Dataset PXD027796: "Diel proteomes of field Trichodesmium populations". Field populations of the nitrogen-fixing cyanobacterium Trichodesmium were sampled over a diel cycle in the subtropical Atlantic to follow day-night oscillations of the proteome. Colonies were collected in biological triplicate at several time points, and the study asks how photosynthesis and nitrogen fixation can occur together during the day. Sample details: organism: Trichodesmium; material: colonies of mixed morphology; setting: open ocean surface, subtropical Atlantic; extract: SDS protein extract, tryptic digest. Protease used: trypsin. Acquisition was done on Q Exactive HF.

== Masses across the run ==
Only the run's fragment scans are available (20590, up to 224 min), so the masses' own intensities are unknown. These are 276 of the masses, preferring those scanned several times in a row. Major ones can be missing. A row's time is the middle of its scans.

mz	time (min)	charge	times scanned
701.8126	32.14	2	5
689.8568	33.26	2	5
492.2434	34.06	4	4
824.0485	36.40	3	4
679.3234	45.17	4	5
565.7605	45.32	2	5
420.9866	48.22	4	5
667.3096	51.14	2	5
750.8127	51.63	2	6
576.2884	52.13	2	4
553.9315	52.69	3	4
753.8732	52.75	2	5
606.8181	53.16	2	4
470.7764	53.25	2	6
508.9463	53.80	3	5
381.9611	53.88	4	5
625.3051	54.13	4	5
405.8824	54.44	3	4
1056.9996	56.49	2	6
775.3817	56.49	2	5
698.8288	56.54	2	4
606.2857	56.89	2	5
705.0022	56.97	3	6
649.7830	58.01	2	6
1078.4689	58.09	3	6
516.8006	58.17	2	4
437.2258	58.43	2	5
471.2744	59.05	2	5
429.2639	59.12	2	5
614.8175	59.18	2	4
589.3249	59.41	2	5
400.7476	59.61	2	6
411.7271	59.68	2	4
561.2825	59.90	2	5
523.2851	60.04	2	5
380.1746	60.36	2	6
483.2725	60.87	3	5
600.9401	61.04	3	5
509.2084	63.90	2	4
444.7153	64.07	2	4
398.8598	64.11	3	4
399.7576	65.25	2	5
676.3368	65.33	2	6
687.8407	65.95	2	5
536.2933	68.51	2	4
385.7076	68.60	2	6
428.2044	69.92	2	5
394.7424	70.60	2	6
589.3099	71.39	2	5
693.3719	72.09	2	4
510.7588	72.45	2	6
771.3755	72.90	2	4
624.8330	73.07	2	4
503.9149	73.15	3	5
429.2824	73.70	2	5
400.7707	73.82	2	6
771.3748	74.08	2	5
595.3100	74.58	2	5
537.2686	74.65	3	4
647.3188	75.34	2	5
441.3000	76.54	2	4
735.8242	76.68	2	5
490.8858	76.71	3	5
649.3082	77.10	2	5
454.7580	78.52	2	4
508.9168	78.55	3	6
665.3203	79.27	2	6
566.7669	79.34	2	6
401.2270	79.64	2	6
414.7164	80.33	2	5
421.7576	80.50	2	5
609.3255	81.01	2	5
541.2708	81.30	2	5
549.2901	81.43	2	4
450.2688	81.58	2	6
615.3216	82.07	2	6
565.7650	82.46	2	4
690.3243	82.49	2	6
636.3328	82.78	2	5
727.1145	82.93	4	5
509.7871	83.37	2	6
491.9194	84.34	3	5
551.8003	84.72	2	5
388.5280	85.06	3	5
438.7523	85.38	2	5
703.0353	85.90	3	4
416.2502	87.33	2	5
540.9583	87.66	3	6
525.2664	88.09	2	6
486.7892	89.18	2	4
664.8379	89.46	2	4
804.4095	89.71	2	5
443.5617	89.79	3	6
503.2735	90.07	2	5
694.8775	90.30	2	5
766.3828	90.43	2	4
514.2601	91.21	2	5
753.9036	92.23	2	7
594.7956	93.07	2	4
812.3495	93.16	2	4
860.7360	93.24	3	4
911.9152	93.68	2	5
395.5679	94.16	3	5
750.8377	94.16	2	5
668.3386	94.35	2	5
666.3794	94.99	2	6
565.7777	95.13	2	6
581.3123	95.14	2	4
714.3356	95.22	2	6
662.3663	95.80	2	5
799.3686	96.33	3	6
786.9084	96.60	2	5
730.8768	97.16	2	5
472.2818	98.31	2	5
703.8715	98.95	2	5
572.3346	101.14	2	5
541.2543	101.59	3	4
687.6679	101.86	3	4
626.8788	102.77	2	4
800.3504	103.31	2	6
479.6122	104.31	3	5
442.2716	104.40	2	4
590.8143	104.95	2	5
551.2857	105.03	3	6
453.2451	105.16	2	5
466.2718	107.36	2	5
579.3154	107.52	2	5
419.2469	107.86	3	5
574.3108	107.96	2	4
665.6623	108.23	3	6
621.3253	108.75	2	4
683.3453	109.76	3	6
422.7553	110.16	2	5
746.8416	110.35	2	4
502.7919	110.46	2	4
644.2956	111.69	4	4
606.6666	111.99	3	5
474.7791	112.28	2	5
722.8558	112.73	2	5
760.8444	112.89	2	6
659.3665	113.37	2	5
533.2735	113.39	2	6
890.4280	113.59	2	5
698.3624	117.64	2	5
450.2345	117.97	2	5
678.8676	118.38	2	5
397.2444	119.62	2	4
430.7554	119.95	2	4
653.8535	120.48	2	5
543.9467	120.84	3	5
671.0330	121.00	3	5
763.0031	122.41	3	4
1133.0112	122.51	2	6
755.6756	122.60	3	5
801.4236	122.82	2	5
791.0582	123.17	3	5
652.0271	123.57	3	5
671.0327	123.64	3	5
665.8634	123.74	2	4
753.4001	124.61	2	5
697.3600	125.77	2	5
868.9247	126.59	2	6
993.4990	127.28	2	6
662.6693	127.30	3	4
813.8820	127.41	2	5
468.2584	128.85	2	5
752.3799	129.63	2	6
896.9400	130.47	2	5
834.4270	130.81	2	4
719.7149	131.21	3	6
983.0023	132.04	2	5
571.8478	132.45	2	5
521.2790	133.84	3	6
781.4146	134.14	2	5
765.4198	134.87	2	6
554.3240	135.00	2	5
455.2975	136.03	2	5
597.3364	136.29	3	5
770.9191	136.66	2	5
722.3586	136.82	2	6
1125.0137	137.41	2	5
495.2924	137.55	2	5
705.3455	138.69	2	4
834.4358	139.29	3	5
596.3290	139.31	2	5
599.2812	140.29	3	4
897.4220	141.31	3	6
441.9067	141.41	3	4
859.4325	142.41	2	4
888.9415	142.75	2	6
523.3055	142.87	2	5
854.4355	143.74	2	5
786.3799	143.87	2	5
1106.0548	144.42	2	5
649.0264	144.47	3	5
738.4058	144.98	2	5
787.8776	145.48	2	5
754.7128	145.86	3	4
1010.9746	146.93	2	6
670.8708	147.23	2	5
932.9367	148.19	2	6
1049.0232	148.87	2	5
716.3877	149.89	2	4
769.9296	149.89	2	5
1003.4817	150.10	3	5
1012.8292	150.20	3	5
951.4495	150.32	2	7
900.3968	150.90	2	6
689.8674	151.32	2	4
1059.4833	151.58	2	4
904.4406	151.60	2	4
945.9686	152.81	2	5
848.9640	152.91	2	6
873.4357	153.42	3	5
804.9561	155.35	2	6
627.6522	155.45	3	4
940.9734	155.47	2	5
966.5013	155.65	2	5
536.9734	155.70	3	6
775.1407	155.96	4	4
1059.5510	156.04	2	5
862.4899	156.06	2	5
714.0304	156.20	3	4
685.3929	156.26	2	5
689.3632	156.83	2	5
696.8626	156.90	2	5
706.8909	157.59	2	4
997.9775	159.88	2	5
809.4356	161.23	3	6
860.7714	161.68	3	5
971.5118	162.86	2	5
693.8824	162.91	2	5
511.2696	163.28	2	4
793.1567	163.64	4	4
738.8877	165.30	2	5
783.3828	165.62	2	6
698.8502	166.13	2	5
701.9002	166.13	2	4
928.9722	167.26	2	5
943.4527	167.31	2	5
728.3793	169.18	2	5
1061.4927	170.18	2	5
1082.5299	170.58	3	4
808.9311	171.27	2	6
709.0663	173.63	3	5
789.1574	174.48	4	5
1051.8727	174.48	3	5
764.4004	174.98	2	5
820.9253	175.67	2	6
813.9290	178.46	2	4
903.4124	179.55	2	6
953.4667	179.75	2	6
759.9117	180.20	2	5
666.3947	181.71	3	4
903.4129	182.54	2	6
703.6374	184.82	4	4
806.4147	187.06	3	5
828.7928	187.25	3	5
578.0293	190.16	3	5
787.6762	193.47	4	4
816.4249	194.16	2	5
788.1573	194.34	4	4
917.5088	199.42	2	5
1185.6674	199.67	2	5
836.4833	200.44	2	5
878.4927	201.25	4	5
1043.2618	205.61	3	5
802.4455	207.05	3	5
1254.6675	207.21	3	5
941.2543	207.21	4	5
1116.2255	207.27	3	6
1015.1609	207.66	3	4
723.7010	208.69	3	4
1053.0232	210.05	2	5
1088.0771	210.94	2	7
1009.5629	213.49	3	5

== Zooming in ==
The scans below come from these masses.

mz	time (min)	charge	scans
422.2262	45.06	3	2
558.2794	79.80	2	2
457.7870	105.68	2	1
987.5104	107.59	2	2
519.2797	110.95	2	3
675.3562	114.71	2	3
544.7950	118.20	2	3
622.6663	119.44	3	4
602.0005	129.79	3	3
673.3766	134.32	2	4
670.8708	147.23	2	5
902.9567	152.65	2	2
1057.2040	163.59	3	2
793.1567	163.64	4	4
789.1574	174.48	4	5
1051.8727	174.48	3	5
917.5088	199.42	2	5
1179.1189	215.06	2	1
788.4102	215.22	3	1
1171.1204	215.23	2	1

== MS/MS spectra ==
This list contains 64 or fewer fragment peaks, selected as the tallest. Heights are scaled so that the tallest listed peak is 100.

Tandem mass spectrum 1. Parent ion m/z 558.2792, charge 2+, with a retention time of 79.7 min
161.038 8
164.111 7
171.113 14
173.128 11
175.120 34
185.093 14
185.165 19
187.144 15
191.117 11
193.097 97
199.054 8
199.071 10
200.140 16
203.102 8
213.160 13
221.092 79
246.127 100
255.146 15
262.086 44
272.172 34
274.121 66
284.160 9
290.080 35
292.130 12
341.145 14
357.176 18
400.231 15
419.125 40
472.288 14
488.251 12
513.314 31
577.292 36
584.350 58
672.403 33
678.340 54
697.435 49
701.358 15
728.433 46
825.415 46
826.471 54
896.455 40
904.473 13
Marked peaks: 175.120 y1 | 272.172 y2 | 400.231 y3 | 513.314 y4 | 584.350 y5 | 697.435 y6 | 826.471 y7 | 290.080 b2 | 419.125 b3 | 255.146 y2-17 | 262.086 a2
Interpretation: C(+57.02)EELALQPR [firm]

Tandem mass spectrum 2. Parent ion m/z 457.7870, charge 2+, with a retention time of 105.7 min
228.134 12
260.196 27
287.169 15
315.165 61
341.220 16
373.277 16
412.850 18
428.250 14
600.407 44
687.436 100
Marked peaks: 260.196 y2 | 373.277 y3 | 600.407 y6 | 687.436 y7 | 228.134 b3 | 315.165 b4 | 287.169 a4
Interpretation: GGLSGGIIIK [fair]

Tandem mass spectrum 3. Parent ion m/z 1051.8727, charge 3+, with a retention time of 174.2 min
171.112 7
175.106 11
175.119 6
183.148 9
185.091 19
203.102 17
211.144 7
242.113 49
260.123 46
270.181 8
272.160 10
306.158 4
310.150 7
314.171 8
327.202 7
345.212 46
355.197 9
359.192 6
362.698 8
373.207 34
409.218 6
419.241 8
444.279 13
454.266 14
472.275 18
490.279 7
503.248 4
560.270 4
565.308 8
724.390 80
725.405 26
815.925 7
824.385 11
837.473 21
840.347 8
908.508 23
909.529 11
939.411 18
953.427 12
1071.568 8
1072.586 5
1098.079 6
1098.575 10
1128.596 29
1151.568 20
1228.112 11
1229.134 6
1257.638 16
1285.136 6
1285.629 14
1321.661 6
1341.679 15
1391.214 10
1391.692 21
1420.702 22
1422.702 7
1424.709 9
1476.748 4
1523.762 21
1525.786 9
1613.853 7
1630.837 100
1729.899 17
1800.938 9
Marked peaks: 175.119 y1 | 306.158 y2 | 419.241 y3 | 490.279 y4 | 314.171 y5(2+) | 724.390 y6 | 362.698 y6(2+) | 837.473 y7 | 908.508 y8 | 1098.079 y20(2+) | 1285.136 y24(2+) | 1341.679 y25(2+) | 1391.214 y26(2+) | 203.102 b2 | 260.123 b3 | 373.207 b4 | 472.275 b5 | 1424.709 b28(2+) | 185.091 b2-18 | 242.113 b3-18 | 355.197 b4-18 | 454.266 b5-18 | 175.106 a2 | 345.212 a4 | 444.279 a5 | 171.112 int(GI) | 183.148 int(PI-28) | 211.144 int(PI) | 270.181 int(GIV) | 272.160 int(TGI) | 503.248 int(PIYE) | 560.270 int(PIYEG) | 1098.575 y20(2+) iso1 | 1285.629 y24(2+) iso1
Interpretation: TTGIVLDSGDGVSHTVPIYEGFALPHAIMR [good]

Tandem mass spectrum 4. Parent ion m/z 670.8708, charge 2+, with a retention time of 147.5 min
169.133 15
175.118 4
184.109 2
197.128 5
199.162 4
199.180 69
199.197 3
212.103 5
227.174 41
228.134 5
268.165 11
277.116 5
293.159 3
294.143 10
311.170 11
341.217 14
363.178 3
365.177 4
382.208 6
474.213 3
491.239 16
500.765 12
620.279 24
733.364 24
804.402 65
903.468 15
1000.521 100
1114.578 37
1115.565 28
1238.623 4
Marked peaks: 175.118 y1 | 363.178 y3 | 491.239 y4 | 620.279 y5 | 733.364 y6 | 804.402 y7 | 903.468 y8 | 1000.521 y9 | 500.765 y9(2+) | 227.174 b2 | 341.217 b3 | 474.213 y4-17 | 199.180 a2 | 169.133 int(PV-28) | 184.109 int(NP-28) | 197.128 int(PV) | 212.103 int(NP) | 228.134 int(IN) | 268.165 int(PVA) | 311.170 int(NPV) | 382.208 int(NPVA)
Interpretation: LINPVAIEQGMR [firm]

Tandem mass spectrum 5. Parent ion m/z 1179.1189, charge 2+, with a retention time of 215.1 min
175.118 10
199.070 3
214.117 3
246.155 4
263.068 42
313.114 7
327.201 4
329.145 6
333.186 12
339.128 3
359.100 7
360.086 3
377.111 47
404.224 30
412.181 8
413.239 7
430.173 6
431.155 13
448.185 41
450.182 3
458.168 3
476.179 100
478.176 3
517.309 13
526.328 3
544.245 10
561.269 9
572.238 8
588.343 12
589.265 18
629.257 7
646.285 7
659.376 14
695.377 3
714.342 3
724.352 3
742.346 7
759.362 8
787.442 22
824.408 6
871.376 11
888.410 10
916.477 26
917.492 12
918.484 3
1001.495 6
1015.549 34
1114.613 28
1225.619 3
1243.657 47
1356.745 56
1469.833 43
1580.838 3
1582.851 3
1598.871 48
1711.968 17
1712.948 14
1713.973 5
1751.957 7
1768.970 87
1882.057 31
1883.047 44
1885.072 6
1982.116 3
Marked peaks: 175.118 y1 | 246.155 y2 | 333.186 y3 | 404.224 y4 | 517.309 y5 | 588.343 y6 | 659.376 y7 | 787.442 y8 | 916.477 y9 | 1015.549 y10 | 1114.613 y11 | 1243.657 y12 | 1356.745 y13 | 1469.833 y14 | 1598.871 y15 | 1711.968 y16 | 1768.970 y17 | 1882.057 y18 | 263.068 b2 | 377.111 b3 | 476.179 b4 | 589.265 b5 | 646.285 b6 | 759.362 b7 | 888.410 b8 | 1001.495 b9 | 1751.957 y17-17 | 199.070 b2-64 | 313.114 b3-64 | 359.100 b3-18 | 360.086 b3-17 | 412.181 b4-64 | 458.168 b4-18 | 572.238 b5-17 | 629.257 b6-17 | 742.346 b7-17 | 824.408 b8-64 | 871.376 b8-17 | 1225.619 b11-18 | 448.185 a4 | 561.269 a5 | 214.117 int(NV) | 327.201 int(NVI) | 329.145 int(DNV) | 413.239 int(IGLE) | 1883.047 y18 iso1
Interpretation: M(+15.99)DNVIGLEIIEVVEQAAIASAR [firm]

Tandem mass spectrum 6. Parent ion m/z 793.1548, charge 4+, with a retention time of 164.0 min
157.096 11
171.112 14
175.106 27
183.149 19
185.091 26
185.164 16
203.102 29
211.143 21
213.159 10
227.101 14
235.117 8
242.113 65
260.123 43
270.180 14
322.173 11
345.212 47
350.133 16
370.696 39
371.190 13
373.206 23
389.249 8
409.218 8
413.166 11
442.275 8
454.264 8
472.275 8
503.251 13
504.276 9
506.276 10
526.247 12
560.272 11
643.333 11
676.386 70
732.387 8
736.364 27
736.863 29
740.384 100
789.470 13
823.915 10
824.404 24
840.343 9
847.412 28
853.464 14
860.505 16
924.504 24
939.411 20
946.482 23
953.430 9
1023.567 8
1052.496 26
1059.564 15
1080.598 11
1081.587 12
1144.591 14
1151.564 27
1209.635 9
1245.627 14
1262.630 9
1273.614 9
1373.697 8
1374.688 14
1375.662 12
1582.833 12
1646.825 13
Compared with scan 3, this peptide measures about 15.99 Da heavier. Shared peaks include scan 3's b2, b3, b4 and b5. Shifted by that mass, divided by the ion's charge: that scan's y4 to 506.276, y5(2+) to 322.173, y6 to 740.384, y6(2+) to 370.696, y7 to 853.464.
Marked peaks: 506.276 y4 | 643.333 y5 | 322.173 y5(2+) | 740.384 y6 | 370.696 y6(2+) | 853.464 y7 | 924.504 y8 | 203.102 b2 | 260.123 b3 | 373.206 b4 | 472.275 b5 | 442.275 y4-64 | 676.386 y6-64 | 789.470 y7-64 | 860.505 y8-64 | 185.091 b2-18 | 242.113 b3-18 | 454.264 b5-18 | 175.106 a2 | 345.212 a4 | 270.180 int(GIV) | 350.133 int(YEG) | 503.251 int(PIYE) | 560.272 int(PIYEG)
Interpretation: TTGIVLDSGDGVSHTVPIYEGFALPHAIM(+15.99)R [good]

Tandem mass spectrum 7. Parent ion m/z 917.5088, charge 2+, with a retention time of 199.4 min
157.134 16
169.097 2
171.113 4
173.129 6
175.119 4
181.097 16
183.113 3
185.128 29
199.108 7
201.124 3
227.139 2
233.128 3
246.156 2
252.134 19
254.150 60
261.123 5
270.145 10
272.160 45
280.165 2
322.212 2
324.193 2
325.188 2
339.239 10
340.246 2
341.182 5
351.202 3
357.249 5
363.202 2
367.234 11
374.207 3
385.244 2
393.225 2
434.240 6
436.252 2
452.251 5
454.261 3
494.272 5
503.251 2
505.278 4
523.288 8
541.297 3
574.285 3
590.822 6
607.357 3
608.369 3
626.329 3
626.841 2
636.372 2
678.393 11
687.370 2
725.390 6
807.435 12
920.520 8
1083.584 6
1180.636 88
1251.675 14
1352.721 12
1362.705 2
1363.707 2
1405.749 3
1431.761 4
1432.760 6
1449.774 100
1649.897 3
Marked peaks: none
Interpretation: none found

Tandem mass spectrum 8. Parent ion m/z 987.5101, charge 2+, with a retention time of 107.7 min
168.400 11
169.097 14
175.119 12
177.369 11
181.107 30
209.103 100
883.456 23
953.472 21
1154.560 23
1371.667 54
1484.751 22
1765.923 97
Marked peaks: 175.119 y1 | 1371.667 y12 | 1484.751 y13 | 1765.923 y16 | 209.103 b2 | 181.107 a2 | 169.097 int(AP)
Interpretation: HAPAILAFSNPSTNSYKR [tentative]

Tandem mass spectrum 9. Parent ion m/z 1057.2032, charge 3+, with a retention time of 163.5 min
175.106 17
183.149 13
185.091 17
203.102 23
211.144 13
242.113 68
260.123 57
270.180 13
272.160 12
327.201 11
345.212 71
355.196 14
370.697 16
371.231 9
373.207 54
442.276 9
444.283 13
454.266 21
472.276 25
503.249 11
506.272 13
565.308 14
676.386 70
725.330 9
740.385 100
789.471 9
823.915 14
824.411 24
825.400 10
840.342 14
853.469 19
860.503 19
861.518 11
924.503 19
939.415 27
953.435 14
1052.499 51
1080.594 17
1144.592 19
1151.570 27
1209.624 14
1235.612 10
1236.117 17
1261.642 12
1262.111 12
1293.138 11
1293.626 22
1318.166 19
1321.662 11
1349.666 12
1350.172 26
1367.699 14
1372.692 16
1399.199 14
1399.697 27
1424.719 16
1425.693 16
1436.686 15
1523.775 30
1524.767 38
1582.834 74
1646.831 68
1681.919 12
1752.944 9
The same neutral mass as scan 6, at another charge. Recurring here: scan 6's b3, b4, b5, y4, y6, y6(2+), y7 and y8.
Marked peaks: 506.272 y4 | 740.385 y6 | 370.697 y6(2+) | 853.469 y7 | 924.503 y8 | 1235.612 y23(2+) | 1349.666 y25(2+) | 1399.199 y26(2+) | 203.102 b2 | 260.123 b3 | 373.207 b4 | 472.276 b5 | 1424.719 b28(2+) | 442.276 y4-64 | 676.386 y6-64 | 789.471 y7-64 | 860.503 y8-64 | 185.091 b2-18 | 242.113 b3-18 | 355.196 b4-18 | 454.266 b5-18 | 175.106 a2 | 345.212 a4 | 444.283 a5 | 270.180 int(GIV) | 272.160 int(TGI) | 371.231 int(TGIV) | 503.249 int(PIYE) | 1236.117 y23(2+) iso1 | 1350.172 y25(2+) iso1 | 1399.697 y26(2+) iso1
Interpretation: TTGIVLDSGDGVSHTVPIYEGFALPHAIM(+15.99)R [good]

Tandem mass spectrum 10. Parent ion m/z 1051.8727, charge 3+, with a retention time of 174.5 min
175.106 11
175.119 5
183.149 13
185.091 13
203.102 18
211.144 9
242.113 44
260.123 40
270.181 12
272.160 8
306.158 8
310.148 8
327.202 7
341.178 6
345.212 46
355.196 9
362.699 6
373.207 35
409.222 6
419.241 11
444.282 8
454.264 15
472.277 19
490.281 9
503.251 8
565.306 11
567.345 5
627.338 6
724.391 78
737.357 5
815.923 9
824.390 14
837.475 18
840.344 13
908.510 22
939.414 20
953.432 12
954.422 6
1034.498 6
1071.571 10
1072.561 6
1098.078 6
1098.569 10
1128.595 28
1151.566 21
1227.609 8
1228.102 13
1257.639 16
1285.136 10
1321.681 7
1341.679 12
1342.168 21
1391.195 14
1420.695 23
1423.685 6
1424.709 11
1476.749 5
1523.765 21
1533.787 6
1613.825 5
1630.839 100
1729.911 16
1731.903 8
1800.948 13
Same precursor as scan 3 and at about the same time. The peaks in common include that scan's y6, y6(2+), y7, y8, y20(2+), y24(2+), y25(2+) and y26(2+).
Marked peaks: 175.119 y1 | 306.158 y2 | 419.241 y3 | 490.281 y4 | 627.338 y5 | 724.391 y6 | 362.699 y6(2+) | 837.475 y7 | 908.510 y8 | 1098.078 y20(2+) | 1227.609 y23(2+) | 1285.136 y24(2+) | 1341.679 y25(2+) | 1391.195 y26(2+) | 203.102 b2 | 260.123 b3 | 373.207 b4 | 472.277 b5 | 1424.709 b28(2+) | 185.091 b2-18 | 242.113 b3-18 | 355.196 b4-18 | 454.264 b5-18 | 567.345 b6-18 | 1731.903 b18-18 | 175.106 a2 | 345.212 a4 | 444.282 a5 | 183.149 int(PI-28) | 211.144 int(PI) | 270.181 int(GIV) | 272.160 int(TGI) | 503.251 int(PIYE) | 1228.102 y23(2+) iso1
Interpretation: TTGIVLDSGDGVSHTVPIYEGFALPHAIMR [firm]

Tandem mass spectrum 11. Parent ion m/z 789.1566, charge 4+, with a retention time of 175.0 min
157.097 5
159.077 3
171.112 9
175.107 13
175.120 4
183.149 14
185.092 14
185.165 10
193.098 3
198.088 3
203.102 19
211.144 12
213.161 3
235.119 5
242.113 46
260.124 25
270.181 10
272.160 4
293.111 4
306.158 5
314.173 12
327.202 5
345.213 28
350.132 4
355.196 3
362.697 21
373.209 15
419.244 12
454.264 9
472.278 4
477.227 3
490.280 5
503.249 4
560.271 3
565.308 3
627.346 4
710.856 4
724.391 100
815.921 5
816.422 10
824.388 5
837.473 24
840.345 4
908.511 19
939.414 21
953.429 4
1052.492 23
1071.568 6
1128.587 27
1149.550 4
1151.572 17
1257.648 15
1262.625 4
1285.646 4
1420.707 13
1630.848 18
The same neutral mass as scan 3, at another charge. The peaks in common include that scan's y2, y3, y4, y5(2+), y6, y6(2+), y7 and y8.
Marked peaks: 175.120 y1 | 306.158 y2 | 419.244 y3 | 490.280 y4 | 627.346 y5 | 314.173 y5(2+) | 724.391 y6 | 362.697 y6(2+) | 837.473 y7 | 908.511 y8 | 203.102 b2 | 260.124 b3 | 373.209 b4 | 472.278 b5 | 185.092 b2-18 | 242.113 b3-18 | 355.196 b4-18 | 454.264 b5-18 | 175.107 a2 | 345.213 a4 | 157.097 int(GV) | 159.077 int(TG) | 171.112 int(GI) | 183.149 int(PI-28) | 185.165 int(IV-28) | 211.144 int(PI) | 213.161 int(IV) | 235.119 int(PH) | 270.181 int(GIV) | 272.160 int(TGI) | 293.111 int(YE) | 350.132 int(YEG) | 503.249 int(PIYE) | 560.271 int(PIYEG)
Interpretation: TTGIVLDSGDGVSHTVPIYEGFALPHAIMR [good]

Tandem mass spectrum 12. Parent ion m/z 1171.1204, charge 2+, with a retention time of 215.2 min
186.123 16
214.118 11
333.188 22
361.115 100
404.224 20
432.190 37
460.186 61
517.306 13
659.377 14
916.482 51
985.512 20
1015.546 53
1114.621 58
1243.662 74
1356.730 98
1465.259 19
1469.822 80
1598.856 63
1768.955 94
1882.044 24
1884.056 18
Against scan 5, this peptide measures about 16.00 Da lighter. The peaks in common include that scan's y10, y11, y12, y13, y14, y15, y17 and y18. Moved by the same mass: that scan's b3 to 361.115, b4 to 460.186, b9 to 985.512.
Marked peaks: 333.188 y3 | 404.224 y4 | 517.306 y5 | 659.377 y7 | 916.482 y9 | 1015.546 y10 | 1114.621 y11 | 1243.662 y12 | 1356.730 y13 | 1469.822 y14 | 1598.856 y15 | 1768.955 y17 | 1882.044 y18 | 361.115 b3 | 460.186 b4 | 985.512 b9 | 432.190 a4 | 186.123 int(NV-28) | 214.118 int(NV)
Interpretation: MDNVIGLEIIEVVEQAAIASAR [firm]

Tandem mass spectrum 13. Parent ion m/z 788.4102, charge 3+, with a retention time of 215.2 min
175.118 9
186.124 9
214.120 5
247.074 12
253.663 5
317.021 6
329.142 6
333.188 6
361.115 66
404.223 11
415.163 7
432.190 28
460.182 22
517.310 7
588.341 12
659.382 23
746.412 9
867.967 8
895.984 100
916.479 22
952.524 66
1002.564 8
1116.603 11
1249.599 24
Relative to scan 12, the neutral mass is about 21.98 Da heavier. Recurring here: scan 12's b3, b4, y3, y4, y5, y7 and y9.
Marked peaks: 175.118 y1 | 333.188 y3 | 404.223 y4 | 517.310 y5 | 588.341 y6 | 659.382 y7 | 916.479 y9 | 746.412 y14(2+) | 895.984 y17(2+) | 952.524 y18(2+) | 1116.603 y21(2+) | 247.074 b2 | 361.115 b3 | 460.182 b4 | 1249.599 b11 | 432.190 a4 | 186.124 int(NV-28) | 214.120 int(NV) | 329.142 int(DNV)
Interpretation: MDNVIGLEIIEVVEQAAIASAR plus a sodium ion in place of a proton (+21.982 Da), site not determined [good]

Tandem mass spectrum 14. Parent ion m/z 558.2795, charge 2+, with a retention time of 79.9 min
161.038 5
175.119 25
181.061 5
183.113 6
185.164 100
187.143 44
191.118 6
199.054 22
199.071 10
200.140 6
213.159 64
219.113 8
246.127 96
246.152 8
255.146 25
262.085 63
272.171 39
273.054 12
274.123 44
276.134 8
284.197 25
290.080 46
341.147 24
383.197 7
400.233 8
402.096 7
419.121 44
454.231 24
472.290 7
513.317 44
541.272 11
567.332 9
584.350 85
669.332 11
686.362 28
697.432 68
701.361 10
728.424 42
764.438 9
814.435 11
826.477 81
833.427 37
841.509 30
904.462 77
Same precursor as scan 1 and at about the same time. Recurring here: scan 1's b3, y1, y2, y3, y4, y5, y6 and y7.
Marked peaks: 175.119 y1 | 272.171 y2 | 400.233 y3 | 513.317 y4 | 584.350 y5 | 697.432 y6 | 826.477 y7 | 290.080 b2 | 419.121 b3 | 255.146 y2-17 | 383.197 y3-17 | 567.332 y5-17 | 262.085 a2
Interpretation: C(+57.02)EELALQPR [firm]

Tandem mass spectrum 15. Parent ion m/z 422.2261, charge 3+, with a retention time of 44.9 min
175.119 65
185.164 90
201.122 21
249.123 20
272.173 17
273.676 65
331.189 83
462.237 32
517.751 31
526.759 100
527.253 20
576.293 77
Marked peaks: 175.119 y1 | 273.676 y4(2+) | 331.189 y5(2+) | 462.237 y7(2+) | 526.759 y8(2+) | 576.293 y9(2+) | 517.751 y8-18(2+) | 185.164 a2
Interpretation: IVEFDDKSRR [good]

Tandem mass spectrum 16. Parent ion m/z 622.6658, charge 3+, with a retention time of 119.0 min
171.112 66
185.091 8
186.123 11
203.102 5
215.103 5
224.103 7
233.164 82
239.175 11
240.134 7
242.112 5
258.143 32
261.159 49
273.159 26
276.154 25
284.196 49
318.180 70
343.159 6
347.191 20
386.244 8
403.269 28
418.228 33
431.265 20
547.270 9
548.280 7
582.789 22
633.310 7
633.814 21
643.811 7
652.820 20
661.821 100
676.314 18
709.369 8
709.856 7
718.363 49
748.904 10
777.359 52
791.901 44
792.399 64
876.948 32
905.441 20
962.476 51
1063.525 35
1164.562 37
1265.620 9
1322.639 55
Marked peaks: none
Interpretation: not identified

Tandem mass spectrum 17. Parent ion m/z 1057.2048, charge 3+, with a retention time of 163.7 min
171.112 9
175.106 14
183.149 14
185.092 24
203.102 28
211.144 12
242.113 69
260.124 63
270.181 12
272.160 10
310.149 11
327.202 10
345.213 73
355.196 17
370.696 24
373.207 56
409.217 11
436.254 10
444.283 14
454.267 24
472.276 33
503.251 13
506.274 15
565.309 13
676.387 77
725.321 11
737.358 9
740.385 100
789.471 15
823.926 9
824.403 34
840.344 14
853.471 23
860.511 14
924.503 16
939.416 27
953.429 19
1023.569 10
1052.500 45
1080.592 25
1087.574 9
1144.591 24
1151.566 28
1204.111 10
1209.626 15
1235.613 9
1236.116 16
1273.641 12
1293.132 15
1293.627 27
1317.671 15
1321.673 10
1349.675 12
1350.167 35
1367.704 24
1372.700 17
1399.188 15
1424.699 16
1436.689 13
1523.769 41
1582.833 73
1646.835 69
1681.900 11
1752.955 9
The same neutral mass as scan 6, in a different charge state and at about the same time. Shared peaks include scan 6's b3, b4, b5, y4, y6, y6(2+), y7 and y8.
Marked peaks: 506.274 y4 | 740.385 y6 | 370.696 y6(2+) | 853.471 y7 | 924.503 y8 | 1235.613 y23(2+) | 1293.132 y24(2+) | 1349.675 y25(2+) | 1399.188 y26(2+) | 203.102 b2 | 260.124 b3 | 373.207 b4 | 472.276 b5 | 676.387 y6-64 | 789.471 y7-64 | 860.511 y8-64 | 1317.671 y25-64(2+) | 185.092 b2-18 | 242.113 b3-18 | 355.196 b4-18 | 454.267 b5-18 | 175.106 a2 | 345.213 a4 | 444.283 a5 | 270.181 int(GIV) | 272.160 int(TGI) | 503.251 int(PIYE) | 1236.116 y23(2+) iso1 | 1293.627 y24(2+) iso1 | 1350.167 y25(2+) iso1
Interpretation: TTGIVLDSGDGVSHTVPIYEGFALPHAIM(+15.99)R [good]

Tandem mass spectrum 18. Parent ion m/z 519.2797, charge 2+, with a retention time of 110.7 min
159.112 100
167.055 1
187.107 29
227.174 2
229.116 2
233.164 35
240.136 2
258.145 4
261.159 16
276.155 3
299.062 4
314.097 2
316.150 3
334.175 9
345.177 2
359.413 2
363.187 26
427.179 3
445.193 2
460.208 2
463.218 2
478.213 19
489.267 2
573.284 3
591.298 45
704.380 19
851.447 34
Marked peaks: 276.155 y2 | 363.187 y3 | 478.213 y4 | 591.298 y5 | 704.380 y6 | 851.447 y7 | 187.107 b2 | 334.175 b3 | 258.145 y2-18 | 345.177 y3-18 | 573.284 y5-18 | 159.112 a2 | 227.174 int(II) | 229.116 int(ID) | 233.164 int(FI-28) | 261.159 int(FI) | 316.150 int(IDS) | 445.193 int(IDSE) | 489.267 int(FIID)
Interpretation: SVFIIDSEK [firm]

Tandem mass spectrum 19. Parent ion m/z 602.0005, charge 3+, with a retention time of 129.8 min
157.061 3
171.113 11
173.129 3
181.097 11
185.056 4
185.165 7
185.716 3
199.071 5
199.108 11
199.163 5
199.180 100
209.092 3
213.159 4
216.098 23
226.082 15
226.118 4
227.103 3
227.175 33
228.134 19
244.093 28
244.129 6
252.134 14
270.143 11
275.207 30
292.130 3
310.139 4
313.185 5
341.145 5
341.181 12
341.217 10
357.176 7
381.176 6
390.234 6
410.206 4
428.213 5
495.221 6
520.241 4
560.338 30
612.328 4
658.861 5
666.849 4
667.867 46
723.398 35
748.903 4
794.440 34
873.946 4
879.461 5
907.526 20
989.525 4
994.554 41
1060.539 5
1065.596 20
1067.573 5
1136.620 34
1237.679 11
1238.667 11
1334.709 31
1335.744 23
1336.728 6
Marked peaks: 275.207 y2 | 390.234 y3 | 560.338 y5 | 723.398 y6 | 794.440 y7 | 907.526 y8 | 994.554 y9 | 1065.596 y10 | 1136.620 y11 | 1237.679 y12 | 667.867 y13(2+) | 227.175 b2 | 341.217 b3 | 658.861 y13-18(2+) | 879.461 b9-18 | 199.180 a2 | 171.113 int(GL) | 181.097 int(PT-18) | 199.108 int(PT) | 209.092 int(EP-18) | 216.098 int(NE-28) | 226.082 int(NE-18) | 227.103 int(EP) | 228.134 int(IN) | 244.093 int(NE) | 244.129 int(DK) | 252.134 int(PTA-18) | 270.143 int(PTA) | 292.130 int(AYG) | 341.145 int(NEP) | 341.181 int(PTAA) | 357.176 int(INE) | 428.213 int(PTAAS)
Interpretation: IINEPTAASLAYGLDKK [firm]

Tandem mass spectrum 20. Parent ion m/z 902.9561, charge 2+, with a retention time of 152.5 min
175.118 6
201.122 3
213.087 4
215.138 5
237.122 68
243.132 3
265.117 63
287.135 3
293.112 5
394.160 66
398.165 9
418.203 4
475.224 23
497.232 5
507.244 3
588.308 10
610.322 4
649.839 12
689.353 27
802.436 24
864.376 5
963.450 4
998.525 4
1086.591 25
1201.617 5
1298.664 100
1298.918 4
Marked peaks: none
Interpretation: unassigned

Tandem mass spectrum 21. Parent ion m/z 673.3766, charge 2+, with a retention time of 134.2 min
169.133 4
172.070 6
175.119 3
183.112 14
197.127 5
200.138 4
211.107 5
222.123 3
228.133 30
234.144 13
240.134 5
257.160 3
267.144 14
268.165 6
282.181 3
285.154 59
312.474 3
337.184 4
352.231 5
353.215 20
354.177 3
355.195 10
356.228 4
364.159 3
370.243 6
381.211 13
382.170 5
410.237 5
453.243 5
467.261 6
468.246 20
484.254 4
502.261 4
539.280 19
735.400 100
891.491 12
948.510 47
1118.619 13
Marked peaks: none
Interpretation: none found

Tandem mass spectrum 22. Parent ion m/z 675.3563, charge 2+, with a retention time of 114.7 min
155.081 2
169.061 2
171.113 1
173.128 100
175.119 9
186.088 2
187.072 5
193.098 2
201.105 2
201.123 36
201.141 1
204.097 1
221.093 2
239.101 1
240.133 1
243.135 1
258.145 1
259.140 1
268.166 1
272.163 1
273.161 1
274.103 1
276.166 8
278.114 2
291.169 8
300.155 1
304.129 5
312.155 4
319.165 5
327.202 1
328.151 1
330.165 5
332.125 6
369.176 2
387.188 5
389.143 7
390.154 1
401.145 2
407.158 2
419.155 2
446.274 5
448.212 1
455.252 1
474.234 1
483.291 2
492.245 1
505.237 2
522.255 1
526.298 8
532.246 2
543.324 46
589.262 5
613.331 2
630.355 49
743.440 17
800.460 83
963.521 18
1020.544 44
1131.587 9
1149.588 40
Marked peaks: none
Interpretation: no confident match

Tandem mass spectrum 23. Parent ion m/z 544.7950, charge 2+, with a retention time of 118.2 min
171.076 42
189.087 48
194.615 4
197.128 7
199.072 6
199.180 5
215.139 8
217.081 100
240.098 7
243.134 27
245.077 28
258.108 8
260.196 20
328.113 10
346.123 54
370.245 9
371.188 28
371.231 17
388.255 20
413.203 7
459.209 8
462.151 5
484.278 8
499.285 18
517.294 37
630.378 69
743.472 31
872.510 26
Marked peaks: 260.196 y2 | 388.255 y3 | 517.294 y4 | 630.378 y5 | 743.472 y6 | 872.510 y7 | 217.081 b2 | 346.123 b3 | 459.209 b4 | 370.245 y3-18 | 371.231 y3-17 | 499.285 y4-18 | 199.072 b2-18 | 328.113 b3-18 | 189.087 a2 | 215.139 int(EI-28) | 240.098 int(EQ-18) | 243.134 int(EI) | 245.077 int(DE) | 258.108 int(EQ) | 484.278 int(ILEQ)
Interpretation: TDEILEQLK [firm]

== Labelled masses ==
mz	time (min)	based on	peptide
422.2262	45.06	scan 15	IVEFDDKSRR
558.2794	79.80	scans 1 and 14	C(+57.02)EELALQPR
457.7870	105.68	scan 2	GGLSGGIIIK (uncertain)
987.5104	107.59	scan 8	HAPAILAFSNPSTNSYKR (uncertain)
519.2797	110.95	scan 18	SVFIIDSEK
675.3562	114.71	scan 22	unknown
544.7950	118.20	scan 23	TDEILEQLK
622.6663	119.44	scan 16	unknown
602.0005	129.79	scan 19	IINEPTAASLAYGLDKK
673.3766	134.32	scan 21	unknown
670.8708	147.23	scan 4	LINPVAIEQGMR
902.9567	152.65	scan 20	unknown
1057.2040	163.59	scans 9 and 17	TTGIVLDSGDGVSHTVPIYEGFALPHAIM(+15.99)R
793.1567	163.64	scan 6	TTGIVLDSGDGVSHTVPIYEGFALPHAIM(+15.99)R
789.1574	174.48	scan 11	TTGIVLDSGDGVSHTVPIYEGFALPHAIMR
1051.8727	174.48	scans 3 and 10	TTGIVLDSGDGVSHTVPIYEGFALPHAIMR
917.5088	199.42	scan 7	unknown
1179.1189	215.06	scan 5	M(+15.99)DNVIGLEIIEVVEQAAIASAR
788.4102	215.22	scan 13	MDNVIGLEIIEVVEQAAIASAR with a sodium ion in place of a proton (+21.982 Da); the site is not settled
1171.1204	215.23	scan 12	MDNVIGLEIIEVVEQAAIASAR